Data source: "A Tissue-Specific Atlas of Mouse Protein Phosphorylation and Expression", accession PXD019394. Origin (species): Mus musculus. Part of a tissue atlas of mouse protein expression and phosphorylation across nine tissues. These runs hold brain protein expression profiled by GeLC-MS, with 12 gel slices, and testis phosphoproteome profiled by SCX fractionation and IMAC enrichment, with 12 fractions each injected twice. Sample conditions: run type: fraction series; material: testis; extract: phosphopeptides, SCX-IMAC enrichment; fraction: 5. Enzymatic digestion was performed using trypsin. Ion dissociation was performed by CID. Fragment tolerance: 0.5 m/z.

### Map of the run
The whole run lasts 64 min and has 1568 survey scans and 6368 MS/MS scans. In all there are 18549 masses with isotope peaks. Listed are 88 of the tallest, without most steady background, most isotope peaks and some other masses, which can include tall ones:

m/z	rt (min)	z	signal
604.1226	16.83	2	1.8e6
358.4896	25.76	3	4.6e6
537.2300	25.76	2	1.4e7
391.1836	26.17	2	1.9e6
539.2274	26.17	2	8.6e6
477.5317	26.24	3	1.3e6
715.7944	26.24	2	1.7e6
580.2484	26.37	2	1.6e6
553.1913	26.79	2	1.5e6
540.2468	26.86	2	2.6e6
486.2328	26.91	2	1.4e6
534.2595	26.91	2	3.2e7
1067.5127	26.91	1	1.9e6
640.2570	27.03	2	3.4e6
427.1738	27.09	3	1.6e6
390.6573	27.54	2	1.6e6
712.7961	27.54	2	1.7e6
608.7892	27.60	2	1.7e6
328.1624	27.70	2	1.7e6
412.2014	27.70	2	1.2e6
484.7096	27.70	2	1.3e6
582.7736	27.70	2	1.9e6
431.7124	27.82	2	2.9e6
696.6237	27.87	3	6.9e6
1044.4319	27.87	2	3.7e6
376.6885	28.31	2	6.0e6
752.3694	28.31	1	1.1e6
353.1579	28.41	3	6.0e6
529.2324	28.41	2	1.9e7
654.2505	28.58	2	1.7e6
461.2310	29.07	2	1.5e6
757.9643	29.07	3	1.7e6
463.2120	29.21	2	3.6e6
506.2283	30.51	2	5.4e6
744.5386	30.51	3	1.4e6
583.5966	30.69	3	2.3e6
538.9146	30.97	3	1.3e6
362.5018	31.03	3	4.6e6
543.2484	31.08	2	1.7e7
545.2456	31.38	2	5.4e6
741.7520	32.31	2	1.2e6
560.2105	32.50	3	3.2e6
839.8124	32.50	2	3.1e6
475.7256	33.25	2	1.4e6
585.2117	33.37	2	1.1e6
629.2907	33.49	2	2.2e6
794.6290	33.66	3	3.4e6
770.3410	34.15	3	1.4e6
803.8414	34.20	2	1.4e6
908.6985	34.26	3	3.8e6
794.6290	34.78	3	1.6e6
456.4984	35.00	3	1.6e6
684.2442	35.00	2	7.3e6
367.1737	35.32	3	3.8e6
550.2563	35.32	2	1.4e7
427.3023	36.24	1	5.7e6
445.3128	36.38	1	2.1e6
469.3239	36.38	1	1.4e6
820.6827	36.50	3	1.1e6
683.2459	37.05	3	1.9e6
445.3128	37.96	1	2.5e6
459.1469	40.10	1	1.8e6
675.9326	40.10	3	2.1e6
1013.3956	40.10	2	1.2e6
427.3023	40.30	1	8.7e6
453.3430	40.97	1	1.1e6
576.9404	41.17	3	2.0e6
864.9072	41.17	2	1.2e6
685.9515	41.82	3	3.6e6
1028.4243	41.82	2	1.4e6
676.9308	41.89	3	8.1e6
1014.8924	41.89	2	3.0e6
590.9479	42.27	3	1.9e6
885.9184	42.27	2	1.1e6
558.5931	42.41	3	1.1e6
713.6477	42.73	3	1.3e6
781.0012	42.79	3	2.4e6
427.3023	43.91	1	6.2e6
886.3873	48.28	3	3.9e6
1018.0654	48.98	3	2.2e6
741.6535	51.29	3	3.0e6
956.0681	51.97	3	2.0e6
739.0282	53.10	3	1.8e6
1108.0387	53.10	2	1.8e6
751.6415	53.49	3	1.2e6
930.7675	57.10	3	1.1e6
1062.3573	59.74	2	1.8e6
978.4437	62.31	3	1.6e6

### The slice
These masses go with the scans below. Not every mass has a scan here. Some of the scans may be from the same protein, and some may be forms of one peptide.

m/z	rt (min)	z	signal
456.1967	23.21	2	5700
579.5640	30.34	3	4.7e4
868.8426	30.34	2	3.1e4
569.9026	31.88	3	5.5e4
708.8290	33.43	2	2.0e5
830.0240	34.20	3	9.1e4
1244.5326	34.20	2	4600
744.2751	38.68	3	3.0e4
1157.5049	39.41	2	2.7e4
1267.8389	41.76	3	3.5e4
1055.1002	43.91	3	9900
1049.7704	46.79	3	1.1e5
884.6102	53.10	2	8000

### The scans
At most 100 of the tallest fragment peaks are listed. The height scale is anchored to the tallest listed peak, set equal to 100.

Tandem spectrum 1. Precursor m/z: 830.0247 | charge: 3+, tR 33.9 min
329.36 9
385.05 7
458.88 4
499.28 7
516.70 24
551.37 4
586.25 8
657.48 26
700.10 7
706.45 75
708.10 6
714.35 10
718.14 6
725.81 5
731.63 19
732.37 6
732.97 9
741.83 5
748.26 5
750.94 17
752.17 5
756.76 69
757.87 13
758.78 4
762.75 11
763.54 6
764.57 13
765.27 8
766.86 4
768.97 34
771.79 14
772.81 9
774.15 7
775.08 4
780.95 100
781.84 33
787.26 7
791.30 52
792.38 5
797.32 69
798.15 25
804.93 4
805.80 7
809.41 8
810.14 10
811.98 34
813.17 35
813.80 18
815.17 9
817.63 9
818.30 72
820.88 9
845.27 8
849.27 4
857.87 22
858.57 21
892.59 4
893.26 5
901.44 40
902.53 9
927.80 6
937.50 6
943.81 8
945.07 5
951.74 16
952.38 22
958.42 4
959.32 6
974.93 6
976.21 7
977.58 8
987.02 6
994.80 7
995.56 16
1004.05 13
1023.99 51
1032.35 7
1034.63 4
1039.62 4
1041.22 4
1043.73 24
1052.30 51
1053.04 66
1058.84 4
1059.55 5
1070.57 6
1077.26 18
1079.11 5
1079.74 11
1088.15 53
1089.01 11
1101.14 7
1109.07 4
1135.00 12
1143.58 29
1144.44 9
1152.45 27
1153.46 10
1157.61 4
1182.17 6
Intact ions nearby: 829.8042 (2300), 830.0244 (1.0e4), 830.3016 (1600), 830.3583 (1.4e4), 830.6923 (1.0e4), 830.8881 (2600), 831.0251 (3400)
Proposed peptides:
* ALEAGGSTSAMTPDS(+79.97)PPT(+79.97)PTQRR (85%)
* ALEAGGSTSAMTPDS(+79.97)PPTPT(+79.97)QRR (10%)
The peaks do not settle the modification site.
Protein: Interferon gamma receptor 1 (Ifngr1, P15261)
Fragment ions, taking the likeliest candidate: 329.36 y(5)^2, 499.28 b(6), 516.70 y(8)^2, 551.37 y(9)-H3PO4^2, 586.25 b(7), 657.48 y(5) or y(11)-H3PO4^2, 706.45 y(11)^2, 756.76 y(12)^2, 797.32 precursor-H3PO4^3, 845.27 b(10), 857.87 y(14)^2, 901.44 y(15)^2, 952.38 y(16)^2, 974.93 y(18)-H3PO4^2, 995.56 y(17)^2, 1023.99 y(18)^2, 1032.35 y(8), 1052.30 y(19)^2, 1088.15 y(20)^2, 1152.45 y(21)^2, 1157.61 b(22)^2

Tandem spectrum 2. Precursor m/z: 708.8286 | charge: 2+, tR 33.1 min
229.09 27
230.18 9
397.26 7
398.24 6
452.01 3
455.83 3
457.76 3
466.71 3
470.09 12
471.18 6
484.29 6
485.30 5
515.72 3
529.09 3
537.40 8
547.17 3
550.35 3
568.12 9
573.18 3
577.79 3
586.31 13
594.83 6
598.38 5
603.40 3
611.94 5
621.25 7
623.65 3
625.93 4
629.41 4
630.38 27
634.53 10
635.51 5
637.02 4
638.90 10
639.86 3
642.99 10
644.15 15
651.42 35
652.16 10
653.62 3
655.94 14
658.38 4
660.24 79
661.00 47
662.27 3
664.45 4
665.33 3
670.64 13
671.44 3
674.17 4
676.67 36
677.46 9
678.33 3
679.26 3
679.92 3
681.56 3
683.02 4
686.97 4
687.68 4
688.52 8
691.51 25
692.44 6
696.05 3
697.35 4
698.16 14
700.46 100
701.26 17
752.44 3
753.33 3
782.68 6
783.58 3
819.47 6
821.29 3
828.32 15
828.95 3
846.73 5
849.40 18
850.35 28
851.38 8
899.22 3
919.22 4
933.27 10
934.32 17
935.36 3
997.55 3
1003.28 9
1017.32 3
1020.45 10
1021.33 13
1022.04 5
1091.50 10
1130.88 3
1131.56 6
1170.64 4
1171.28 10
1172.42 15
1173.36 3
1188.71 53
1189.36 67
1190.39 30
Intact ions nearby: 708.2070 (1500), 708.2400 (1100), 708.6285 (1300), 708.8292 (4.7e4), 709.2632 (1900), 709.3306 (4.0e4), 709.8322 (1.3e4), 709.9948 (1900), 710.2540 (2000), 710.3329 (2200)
Proposed peptides:
* ASKNS(+79.97)PPGNSPAPL (85%)
* AS(+79.97)KNSPPGNSPAPL (15%)
The peaks do not settle the modification site.
Protein: Isoform 2 of Retrotransposon-derived protein PEG10 (Peg10, Q7TN75-2)
Fragment ions, taking the likeliest candidate: 229.09 y(2), 397.26 y(4), 470.09 b(5)-H3PO4, 484.29 y(5), 568.12 b(5), 598.38 y(6), 660.24 precursor-H3PO4^2, 752.44 y(8), 819.47 b(8), 849.40 y(9), 933.27 b(9), 1003.28 b(10)-NH3, 1020.45 b(10), 1188.71 b(12)

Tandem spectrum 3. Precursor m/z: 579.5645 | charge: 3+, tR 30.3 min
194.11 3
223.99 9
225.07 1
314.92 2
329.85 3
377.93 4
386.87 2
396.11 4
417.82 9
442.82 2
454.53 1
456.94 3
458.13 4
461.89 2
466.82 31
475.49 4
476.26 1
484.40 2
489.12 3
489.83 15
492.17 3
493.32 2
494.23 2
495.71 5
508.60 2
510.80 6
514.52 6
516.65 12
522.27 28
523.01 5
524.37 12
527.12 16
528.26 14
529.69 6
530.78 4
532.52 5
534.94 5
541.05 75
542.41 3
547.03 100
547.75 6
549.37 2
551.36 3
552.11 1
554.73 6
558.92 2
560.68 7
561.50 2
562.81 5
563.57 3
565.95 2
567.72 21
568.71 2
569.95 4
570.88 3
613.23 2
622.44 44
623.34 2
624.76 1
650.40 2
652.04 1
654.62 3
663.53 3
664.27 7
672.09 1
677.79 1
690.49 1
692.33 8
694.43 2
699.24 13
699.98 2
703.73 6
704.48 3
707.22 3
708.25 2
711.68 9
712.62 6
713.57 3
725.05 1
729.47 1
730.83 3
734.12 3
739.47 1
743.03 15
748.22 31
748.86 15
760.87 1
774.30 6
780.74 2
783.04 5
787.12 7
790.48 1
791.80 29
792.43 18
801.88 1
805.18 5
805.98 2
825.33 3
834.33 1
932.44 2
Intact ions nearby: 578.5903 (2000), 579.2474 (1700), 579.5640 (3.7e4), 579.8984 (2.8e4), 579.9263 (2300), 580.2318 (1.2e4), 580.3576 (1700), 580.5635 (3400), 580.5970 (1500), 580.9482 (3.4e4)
Proposed peptides:
* GPSAT(+79.97)PVDC(+57.02)S(+79.97)LC(+57.02)GKK (98%)
Protein: Speedy protein A (Spdya, Q5IBH7)
Fragment ions: 223.99 b(3)-H2O, 396.11 b(5)-H3PO4, 417.82 y(7)-H3PO4^2, 466.82 y(7)^2, 492.17 y(4), 524.37 y(8)^2, 547.03 precursor-H3PO4^3, 622.44 y(10)^2, 699.24 y(12)-H3PO4^2, 743.03 y(13)-H3PO4^2, 748.22 y(12)^2, 791.80 y(13)^2, 805.18 b(8), 805.98 b(8) 13C

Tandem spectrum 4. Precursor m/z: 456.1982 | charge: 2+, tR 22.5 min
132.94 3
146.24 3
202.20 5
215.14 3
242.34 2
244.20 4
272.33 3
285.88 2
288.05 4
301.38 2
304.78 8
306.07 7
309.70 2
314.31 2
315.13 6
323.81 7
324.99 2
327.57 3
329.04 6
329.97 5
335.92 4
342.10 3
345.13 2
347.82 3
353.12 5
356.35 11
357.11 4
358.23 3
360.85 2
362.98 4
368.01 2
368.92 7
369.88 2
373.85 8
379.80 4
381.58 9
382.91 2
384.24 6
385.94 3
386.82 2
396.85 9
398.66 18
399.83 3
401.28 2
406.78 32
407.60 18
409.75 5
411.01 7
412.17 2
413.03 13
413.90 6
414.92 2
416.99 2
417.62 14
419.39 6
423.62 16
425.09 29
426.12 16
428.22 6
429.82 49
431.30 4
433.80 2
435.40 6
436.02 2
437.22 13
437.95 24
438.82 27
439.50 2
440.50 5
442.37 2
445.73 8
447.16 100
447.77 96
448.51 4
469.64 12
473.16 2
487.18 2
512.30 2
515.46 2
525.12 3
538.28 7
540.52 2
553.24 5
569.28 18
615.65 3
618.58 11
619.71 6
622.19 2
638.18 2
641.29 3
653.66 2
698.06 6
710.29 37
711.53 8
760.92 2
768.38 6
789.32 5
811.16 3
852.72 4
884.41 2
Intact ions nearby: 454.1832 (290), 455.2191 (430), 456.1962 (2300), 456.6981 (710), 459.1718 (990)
Proposed peptides:
* SNGDLT(+79.97)PK (50%)
Protein: MARCKS-related protein (Marcksl1, P28667), if the peptide is right
Fragment ions: 244.20 y(2), 406.78 precursor-H3PO4^2, 413.03 y(7)^2, 425.09 y(3), 447.16 precursor-H2O^2, 487.18 b(5), 538.28 y(4), 710.29 y(6)

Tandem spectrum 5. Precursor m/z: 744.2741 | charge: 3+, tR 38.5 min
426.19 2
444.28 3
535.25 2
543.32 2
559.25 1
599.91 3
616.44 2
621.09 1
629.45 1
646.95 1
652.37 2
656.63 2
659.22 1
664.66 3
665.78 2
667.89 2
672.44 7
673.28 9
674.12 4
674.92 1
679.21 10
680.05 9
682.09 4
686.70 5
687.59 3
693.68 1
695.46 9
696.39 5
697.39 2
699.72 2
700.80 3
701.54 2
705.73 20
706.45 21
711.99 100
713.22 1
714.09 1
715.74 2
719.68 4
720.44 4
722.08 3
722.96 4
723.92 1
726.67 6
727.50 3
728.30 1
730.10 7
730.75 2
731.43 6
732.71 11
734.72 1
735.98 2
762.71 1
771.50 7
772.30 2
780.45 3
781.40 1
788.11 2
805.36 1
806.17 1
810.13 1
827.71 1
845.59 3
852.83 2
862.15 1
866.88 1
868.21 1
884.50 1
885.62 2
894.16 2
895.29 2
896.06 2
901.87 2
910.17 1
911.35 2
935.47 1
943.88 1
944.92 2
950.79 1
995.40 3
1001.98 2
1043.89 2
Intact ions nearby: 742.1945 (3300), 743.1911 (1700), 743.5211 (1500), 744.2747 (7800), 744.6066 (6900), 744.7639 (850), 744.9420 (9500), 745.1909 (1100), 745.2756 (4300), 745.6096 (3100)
Proposed peptides: none found

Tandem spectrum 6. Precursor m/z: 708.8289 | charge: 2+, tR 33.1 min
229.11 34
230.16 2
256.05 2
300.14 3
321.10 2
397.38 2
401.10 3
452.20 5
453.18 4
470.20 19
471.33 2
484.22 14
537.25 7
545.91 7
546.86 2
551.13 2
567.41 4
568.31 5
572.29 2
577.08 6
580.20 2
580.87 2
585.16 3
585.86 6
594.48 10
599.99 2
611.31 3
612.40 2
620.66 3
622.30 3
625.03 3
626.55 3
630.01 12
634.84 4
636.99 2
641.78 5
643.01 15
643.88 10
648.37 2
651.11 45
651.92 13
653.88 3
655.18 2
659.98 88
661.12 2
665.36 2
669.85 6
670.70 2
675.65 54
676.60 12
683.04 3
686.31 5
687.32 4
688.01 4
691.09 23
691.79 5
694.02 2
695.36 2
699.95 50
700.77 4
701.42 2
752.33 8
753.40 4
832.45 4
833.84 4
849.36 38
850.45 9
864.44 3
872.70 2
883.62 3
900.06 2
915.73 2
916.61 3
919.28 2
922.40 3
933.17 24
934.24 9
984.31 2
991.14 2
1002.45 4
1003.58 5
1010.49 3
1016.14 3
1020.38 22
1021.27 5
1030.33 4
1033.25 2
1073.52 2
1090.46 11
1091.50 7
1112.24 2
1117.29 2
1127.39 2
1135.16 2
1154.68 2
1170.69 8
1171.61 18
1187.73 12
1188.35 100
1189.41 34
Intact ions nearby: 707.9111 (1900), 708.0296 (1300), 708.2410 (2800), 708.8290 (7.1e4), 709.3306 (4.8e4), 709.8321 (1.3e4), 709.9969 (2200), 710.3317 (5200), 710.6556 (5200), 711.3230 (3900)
Same precursor as scan 2 and at about the same time. The peaks in common include scan 2's b(5), b(10), b(12), y(2), y(5), y(8) and y(9).
Proposed peptides:
* ASKNS(+79.97)PPGNSPAPL (98%)
Protein: Isoform 2 of Retrotransposon-derived protein PEG10 (Peg10, Q7TN75-2)
Fragment ions: 229.11 y(2), 300.14 y(3), 401.10 b(4), 470.20 b(5)-H3PO4, 471.33 b(5)-H3PO4 13C, 484.22 y(5), 551.13 b(5)-NH3, 568.31 b(5), 594.48 b(13)-H3PO4^2, 630.01 y(12)^2, 659.98 precursor-H3PO4^2, 665.36 b(6), 699.95 precursor-H2O^2, 752.33 y(8), 753.40 y(8) 13C, 832.45 y(9)-NH3, 849.36 y(9), 850.45 y(9) 13C, 922.40 b(10)-H3PO4, 1002.45 b(10)-H2O, 1020.38 b(10), 1021.27 b(10) 13C, 1090.46 b(12)-H3PO4, 1091.50 b(12)-H3PO4 13C, 1188.35 b(12), 1189.41 b(12) 13C

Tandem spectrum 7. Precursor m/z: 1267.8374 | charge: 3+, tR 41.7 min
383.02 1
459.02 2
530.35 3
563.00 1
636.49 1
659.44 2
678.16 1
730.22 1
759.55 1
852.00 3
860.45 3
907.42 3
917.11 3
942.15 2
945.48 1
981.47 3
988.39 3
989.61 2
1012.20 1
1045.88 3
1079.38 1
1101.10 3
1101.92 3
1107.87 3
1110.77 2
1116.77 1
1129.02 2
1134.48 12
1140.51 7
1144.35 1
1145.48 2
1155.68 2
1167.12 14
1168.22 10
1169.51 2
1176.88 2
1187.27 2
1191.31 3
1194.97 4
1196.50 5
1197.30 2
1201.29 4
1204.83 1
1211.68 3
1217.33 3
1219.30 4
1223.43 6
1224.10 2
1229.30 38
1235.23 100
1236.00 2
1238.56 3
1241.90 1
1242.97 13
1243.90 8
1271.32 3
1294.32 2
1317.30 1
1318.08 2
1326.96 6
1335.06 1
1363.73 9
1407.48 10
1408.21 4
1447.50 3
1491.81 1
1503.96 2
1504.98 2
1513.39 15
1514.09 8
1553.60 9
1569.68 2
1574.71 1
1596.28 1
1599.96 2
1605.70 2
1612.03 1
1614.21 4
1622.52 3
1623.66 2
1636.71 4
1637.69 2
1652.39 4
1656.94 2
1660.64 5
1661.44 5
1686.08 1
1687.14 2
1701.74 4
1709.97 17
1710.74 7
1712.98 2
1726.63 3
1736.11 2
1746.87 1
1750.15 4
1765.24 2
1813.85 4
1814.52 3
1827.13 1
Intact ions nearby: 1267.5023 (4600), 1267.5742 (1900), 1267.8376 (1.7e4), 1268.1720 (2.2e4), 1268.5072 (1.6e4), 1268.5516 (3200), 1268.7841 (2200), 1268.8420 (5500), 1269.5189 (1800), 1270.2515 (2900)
Proposed peptides:
* NST(+79.97)PS(+79.97)EPDSGQGPPAEEEEGEEEAAKEEAEAQGVR selected as M+1 (40%)
* NS(+79.97)TPS(+79.97)EPDSGQGPPAEEEEGEEEAAKEEAEAQGVR selected as M+1 (30%)
* NST(+79.97)PSEPDS(+79.97)GQGPPAEEEEGEEEAAKEEAEAQGVR selected as M+1 (10%)
* NS(+79.97)TPSEPDS(+79.97)GQGPPAEEEEGEEEAAKEEAEAQGVR selected as M+1 (10%)
The peaks do not settle the modification site.
Protein: Hepatoma-derived growth factor (Hdgf, P51859)
Fragment ions, taking the likeliest candidate: 530.35 y(5), 852.00 y(16)^2, 907.42 y(17)-H2O^2, 1169.51 y(11)-H2O, 1219.30 b(12)-H3PO4, 1229.30 y(34)^3, 1235.23 precursor-H3PO4^3, 1242.97 y(23)^2, 1271.32 y(24)^2, 1363.73 y(26)^2, 1407.48 y(27)^2 or b(26)^2, 1513.39 y(29)^2, 1622.52 b(31)-H3PO4^2, 1660.64 y(32)-H3PO4^2, 1687.14 b(32)-H3PO4^2, 1709.97 y(32)^2

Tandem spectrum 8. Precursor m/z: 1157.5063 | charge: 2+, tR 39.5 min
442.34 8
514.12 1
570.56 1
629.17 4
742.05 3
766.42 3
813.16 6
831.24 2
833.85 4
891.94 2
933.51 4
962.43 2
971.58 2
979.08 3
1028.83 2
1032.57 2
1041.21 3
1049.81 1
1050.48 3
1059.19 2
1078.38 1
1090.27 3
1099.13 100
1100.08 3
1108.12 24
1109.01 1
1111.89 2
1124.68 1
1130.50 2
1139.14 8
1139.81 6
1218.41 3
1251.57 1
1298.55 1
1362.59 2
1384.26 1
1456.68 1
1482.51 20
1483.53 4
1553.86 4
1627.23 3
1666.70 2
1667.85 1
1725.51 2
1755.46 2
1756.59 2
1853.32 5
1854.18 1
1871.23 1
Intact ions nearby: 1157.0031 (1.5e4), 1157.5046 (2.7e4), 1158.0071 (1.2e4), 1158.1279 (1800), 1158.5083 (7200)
Proposed peptides:
* EQNC(+57.02)DLAPS(+79.97)GEVS(+79.97)PVKPLGR selected as M+1 (99%)
Protein: Microprocessor complex subunit DGCR8 (Dgcr8, Q9EQM6)
Fragment ions: 442.34 y(4), 629.17 b(5)-H2O, 766.42 y(7), 813.16 b(7)-H2O, 833.85 y(15)^2, 933.51 y(8), 1032.57 y(9), 1108.12 precursor-H3PO4^2, 1218.41 y(11), 1482.51 y(13), 1483.53 y(13) 13C, 1553.86 y(14)

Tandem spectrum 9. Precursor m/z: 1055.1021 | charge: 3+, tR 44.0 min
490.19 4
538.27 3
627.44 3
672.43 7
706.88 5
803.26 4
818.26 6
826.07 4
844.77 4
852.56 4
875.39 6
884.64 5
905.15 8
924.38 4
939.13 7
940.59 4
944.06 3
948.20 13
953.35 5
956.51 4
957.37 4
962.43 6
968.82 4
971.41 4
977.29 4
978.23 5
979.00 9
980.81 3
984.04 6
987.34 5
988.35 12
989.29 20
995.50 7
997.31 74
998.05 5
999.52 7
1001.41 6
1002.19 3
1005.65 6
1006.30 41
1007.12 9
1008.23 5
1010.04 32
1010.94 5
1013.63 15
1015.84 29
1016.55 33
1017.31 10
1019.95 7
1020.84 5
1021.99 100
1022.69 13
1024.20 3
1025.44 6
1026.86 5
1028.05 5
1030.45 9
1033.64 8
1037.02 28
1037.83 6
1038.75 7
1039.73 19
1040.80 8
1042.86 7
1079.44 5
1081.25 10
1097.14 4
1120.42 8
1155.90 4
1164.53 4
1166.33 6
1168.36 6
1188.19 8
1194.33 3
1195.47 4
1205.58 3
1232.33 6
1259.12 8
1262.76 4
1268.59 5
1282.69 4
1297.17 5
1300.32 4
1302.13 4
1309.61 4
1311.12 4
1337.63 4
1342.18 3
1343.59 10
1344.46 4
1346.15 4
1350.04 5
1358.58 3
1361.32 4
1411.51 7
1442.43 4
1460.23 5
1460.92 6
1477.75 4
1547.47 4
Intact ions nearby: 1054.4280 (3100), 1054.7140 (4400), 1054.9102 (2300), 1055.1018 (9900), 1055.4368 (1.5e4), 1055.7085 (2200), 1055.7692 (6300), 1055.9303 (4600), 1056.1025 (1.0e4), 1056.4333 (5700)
Proposed peptides:
* LEETEVRS(+79.97)VAS(+79.97)NQSEM(+15.99)EYSSLQDMPK (30%)
* LEET(+79.97)EVRSVASNQS(+79.97)EM(+15.99)EYSSLQDMPK (15%)
* LEET(+79.97)EVRSVAS(+79.97)NQSEM(+15.99)EYSSLQDMPK (15%)
* LEETEVRS(+79.97)VASNQS(+79.97)EM(+15.99)EYSSLQDMPK (10%)
The peaks do not settle the modification site.
Protein: Cell cycle and apoptosis regulator protein 2 (Ccar2, Q8VDP4), if the peptide is right
Fragment ions, taking the likeliest candidate: 490.19 y(4), 999.52 b(17)-H3PO4^2, 1006.30 b(8)-H2O, 1007.12 b(8)-H2O 13C, 1022.69 precursor-H3PO4^3, 1025.44 b(9)-H3PO4, 1081.25 b(18)-H3PO4^2, 1343.59 b(11)-H2O, 1460.23 b(25)-H3PO4^2

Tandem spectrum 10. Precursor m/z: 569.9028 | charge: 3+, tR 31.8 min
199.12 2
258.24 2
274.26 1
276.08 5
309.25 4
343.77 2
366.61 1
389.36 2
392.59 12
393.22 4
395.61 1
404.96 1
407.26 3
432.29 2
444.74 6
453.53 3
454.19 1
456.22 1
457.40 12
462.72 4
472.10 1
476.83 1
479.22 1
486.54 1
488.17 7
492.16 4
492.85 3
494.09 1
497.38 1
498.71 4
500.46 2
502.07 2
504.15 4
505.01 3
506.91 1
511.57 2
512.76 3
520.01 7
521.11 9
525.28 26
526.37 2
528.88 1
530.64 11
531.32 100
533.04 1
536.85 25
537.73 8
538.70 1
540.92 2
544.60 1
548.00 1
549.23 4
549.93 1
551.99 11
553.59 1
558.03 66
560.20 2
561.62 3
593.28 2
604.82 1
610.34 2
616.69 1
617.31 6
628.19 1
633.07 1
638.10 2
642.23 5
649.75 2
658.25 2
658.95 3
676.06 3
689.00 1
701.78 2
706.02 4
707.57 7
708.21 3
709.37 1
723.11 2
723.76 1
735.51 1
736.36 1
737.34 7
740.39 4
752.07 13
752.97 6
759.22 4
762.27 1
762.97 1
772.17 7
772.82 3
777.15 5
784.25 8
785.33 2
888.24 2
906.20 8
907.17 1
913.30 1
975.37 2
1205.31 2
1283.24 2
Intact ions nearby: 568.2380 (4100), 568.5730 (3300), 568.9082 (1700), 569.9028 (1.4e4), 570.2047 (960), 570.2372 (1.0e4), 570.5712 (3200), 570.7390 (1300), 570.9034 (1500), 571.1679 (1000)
Proposed peptides:
* EVKSS(+79.97)PSES(+79.97)PLMEK (75%)
* EVKS(+79.97)SPSES(+79.97)PLMEK (20%)
The peaks do not settle the modification site.
Protein: Sodium-dependent phosphate transporter 1 (Slc20a1, Q61609)
Fragment ions, taking the likeliest candidate: 276.08 y(2), 309.25 y(5)^2, 392.59 y(6)^2, 407.26 y(3), 457.40 y(7)^2, 462.72 b(8)^2, 521.11 y(13)-H2O^3 or y(13)-NH3^3, 549.23 y(9)^2, 617.31 y(5), 642.23 b(11)-H2O^2, 708.21 b(6), 709.37 b(6) 13C, 740.39 y(12)^2, 784.25 y(6), 785.33 y(6) 13C

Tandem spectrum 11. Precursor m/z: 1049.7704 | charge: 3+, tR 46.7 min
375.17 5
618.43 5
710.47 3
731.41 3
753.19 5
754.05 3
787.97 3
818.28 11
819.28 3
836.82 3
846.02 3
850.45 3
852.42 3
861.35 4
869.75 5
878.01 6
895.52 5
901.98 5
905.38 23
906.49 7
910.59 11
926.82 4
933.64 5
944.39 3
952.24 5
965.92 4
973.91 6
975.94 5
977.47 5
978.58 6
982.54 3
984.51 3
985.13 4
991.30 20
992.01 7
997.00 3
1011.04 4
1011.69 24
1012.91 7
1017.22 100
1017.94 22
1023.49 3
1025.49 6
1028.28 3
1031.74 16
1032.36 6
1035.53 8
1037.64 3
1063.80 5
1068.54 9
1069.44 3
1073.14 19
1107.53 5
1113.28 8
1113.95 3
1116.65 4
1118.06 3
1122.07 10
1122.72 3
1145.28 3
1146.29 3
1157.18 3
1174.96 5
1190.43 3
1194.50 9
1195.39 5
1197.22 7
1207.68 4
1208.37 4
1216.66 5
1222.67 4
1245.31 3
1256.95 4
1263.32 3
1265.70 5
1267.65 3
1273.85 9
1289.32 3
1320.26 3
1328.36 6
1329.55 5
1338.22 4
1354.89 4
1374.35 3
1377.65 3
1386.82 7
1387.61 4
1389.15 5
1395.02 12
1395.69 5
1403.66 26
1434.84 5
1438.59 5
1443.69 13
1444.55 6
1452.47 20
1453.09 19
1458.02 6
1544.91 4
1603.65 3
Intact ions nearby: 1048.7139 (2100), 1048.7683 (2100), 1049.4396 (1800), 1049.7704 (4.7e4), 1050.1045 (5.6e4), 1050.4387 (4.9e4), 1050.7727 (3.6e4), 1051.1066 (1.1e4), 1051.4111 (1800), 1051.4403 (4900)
Proposed peptides:
* LEETEVRS(+79.97)VAS(+79.97)NQSEMEYSSLQDMPK (80%)
* LEET(+79.97)EVRSVAS(+79.97)NQSEMEYSSLQDMPK (10%)
The peaks do not settle the modification site.
Protein: Cell cycle and apoptosis regulator protein 2 (Ccar2, Q8VDP4)
Fragment ions, taking the likeliest candidate: 375.17 y(3), 731.41 y(6), 753.19 b(13)-H3PO4^2, 818.28 y(7), 819.28 y(7) 13C, 861.35 b(15)-H3PO4^2, 905.38 y(8), 906.49 y(8) 13C, 910.59 b(15)^2, 926.82 b(16)-H3PO4^2, 977.47 y(16)^2, 991.30 b(17)-H3PO4^2, 1017.22 precursor-H3PO4^3, 1025.49 b(9)-H3PO4, 1031.74 b(17)-H2O^2 or b(17)-NH3^2, 1068.54 y(9), 1069.44 y(9) 13C, 1073.14 b(18)-H3PO4^2, 1113.28 b(18)-H2O^2 or b(18)-NH3^2, 1116.65 b(19)-H3PO4^2, 1122.07 b(18)^2, 1174.96 y(20)-H3PO4^2, 1194.50 b(10), 1195.39 b(10) 13C, 1216.66 b(21)-H3PO4^2, 1273.85 y(21)^2, 1377.65 b(12)-H3PO4, 1403.66 b(24)-H3PO4^2, 1443.69 b(24)-H2O^2, 1452.47 b(24)^2 or b(25)-H3PO4^2, 1603.65 b(13)

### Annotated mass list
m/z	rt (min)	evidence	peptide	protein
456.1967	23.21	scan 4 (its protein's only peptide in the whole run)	SNGDLT(+79.97)PK (only a guess)	Marcksl1, if the peptide is right (rests on one peptide)
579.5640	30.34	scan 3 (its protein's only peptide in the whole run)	GPSAT(+79.97)PVDC(+57.02)S(+79.97)LC(+57.02)GKK	Spdya (rests on one peptide)
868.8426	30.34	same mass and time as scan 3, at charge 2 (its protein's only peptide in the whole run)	GPSAT(+79.97)PVDC(+57.02)S(+79.97)LC(+57.02)GKK	Spdya (rests on one peptide)
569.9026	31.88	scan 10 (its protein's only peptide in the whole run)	EVKSS(+79.97)PSES(+79.97)PLMEK (site uncertain)	Slc20a1 (rests on one peptide)
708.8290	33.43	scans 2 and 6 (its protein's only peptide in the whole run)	ASKNS(+79.97)PPGNSPAPL	Peg10 (rests on one peptide)
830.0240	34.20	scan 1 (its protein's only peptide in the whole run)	ALEAGGSTSAMTPDS(+79.97)PPT(+79.97)PTQRR (site uncertain)	Ifngr1 (rests on one peptide)
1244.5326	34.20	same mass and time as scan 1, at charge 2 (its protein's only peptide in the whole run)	ALEAGGSTSAMTPDS(+79.97)PPT(+79.97)PTQRR (site uncertain)	Ifngr1 (rests on one peptide)
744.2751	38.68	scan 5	unknown	-
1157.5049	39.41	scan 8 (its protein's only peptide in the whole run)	EQNC(+57.02)DLAPS(+79.97)GEVS(+79.97)PVKPLGR selected as M+1	Dgcr8 (rests on one peptide)
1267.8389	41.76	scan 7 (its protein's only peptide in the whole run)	NST(+79.97)PS(+79.97)EPDSGQGPPAEEEEGEEEAAKEEAEAQGVR selected as M+1 (site uncertain)	Hdgf (rests on one peptide)
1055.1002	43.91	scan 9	LEETEVRS(+79.97)VAS(+79.97)NQSEM(+15.99)EYSSLQDMPK (only a guess)	Ccar2, if the peptide is right
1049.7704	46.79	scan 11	LEETEVRS(+79.97)VAS(+79.97)NQSEMEYSSLQDMPK (site uncertain)	Ccar2
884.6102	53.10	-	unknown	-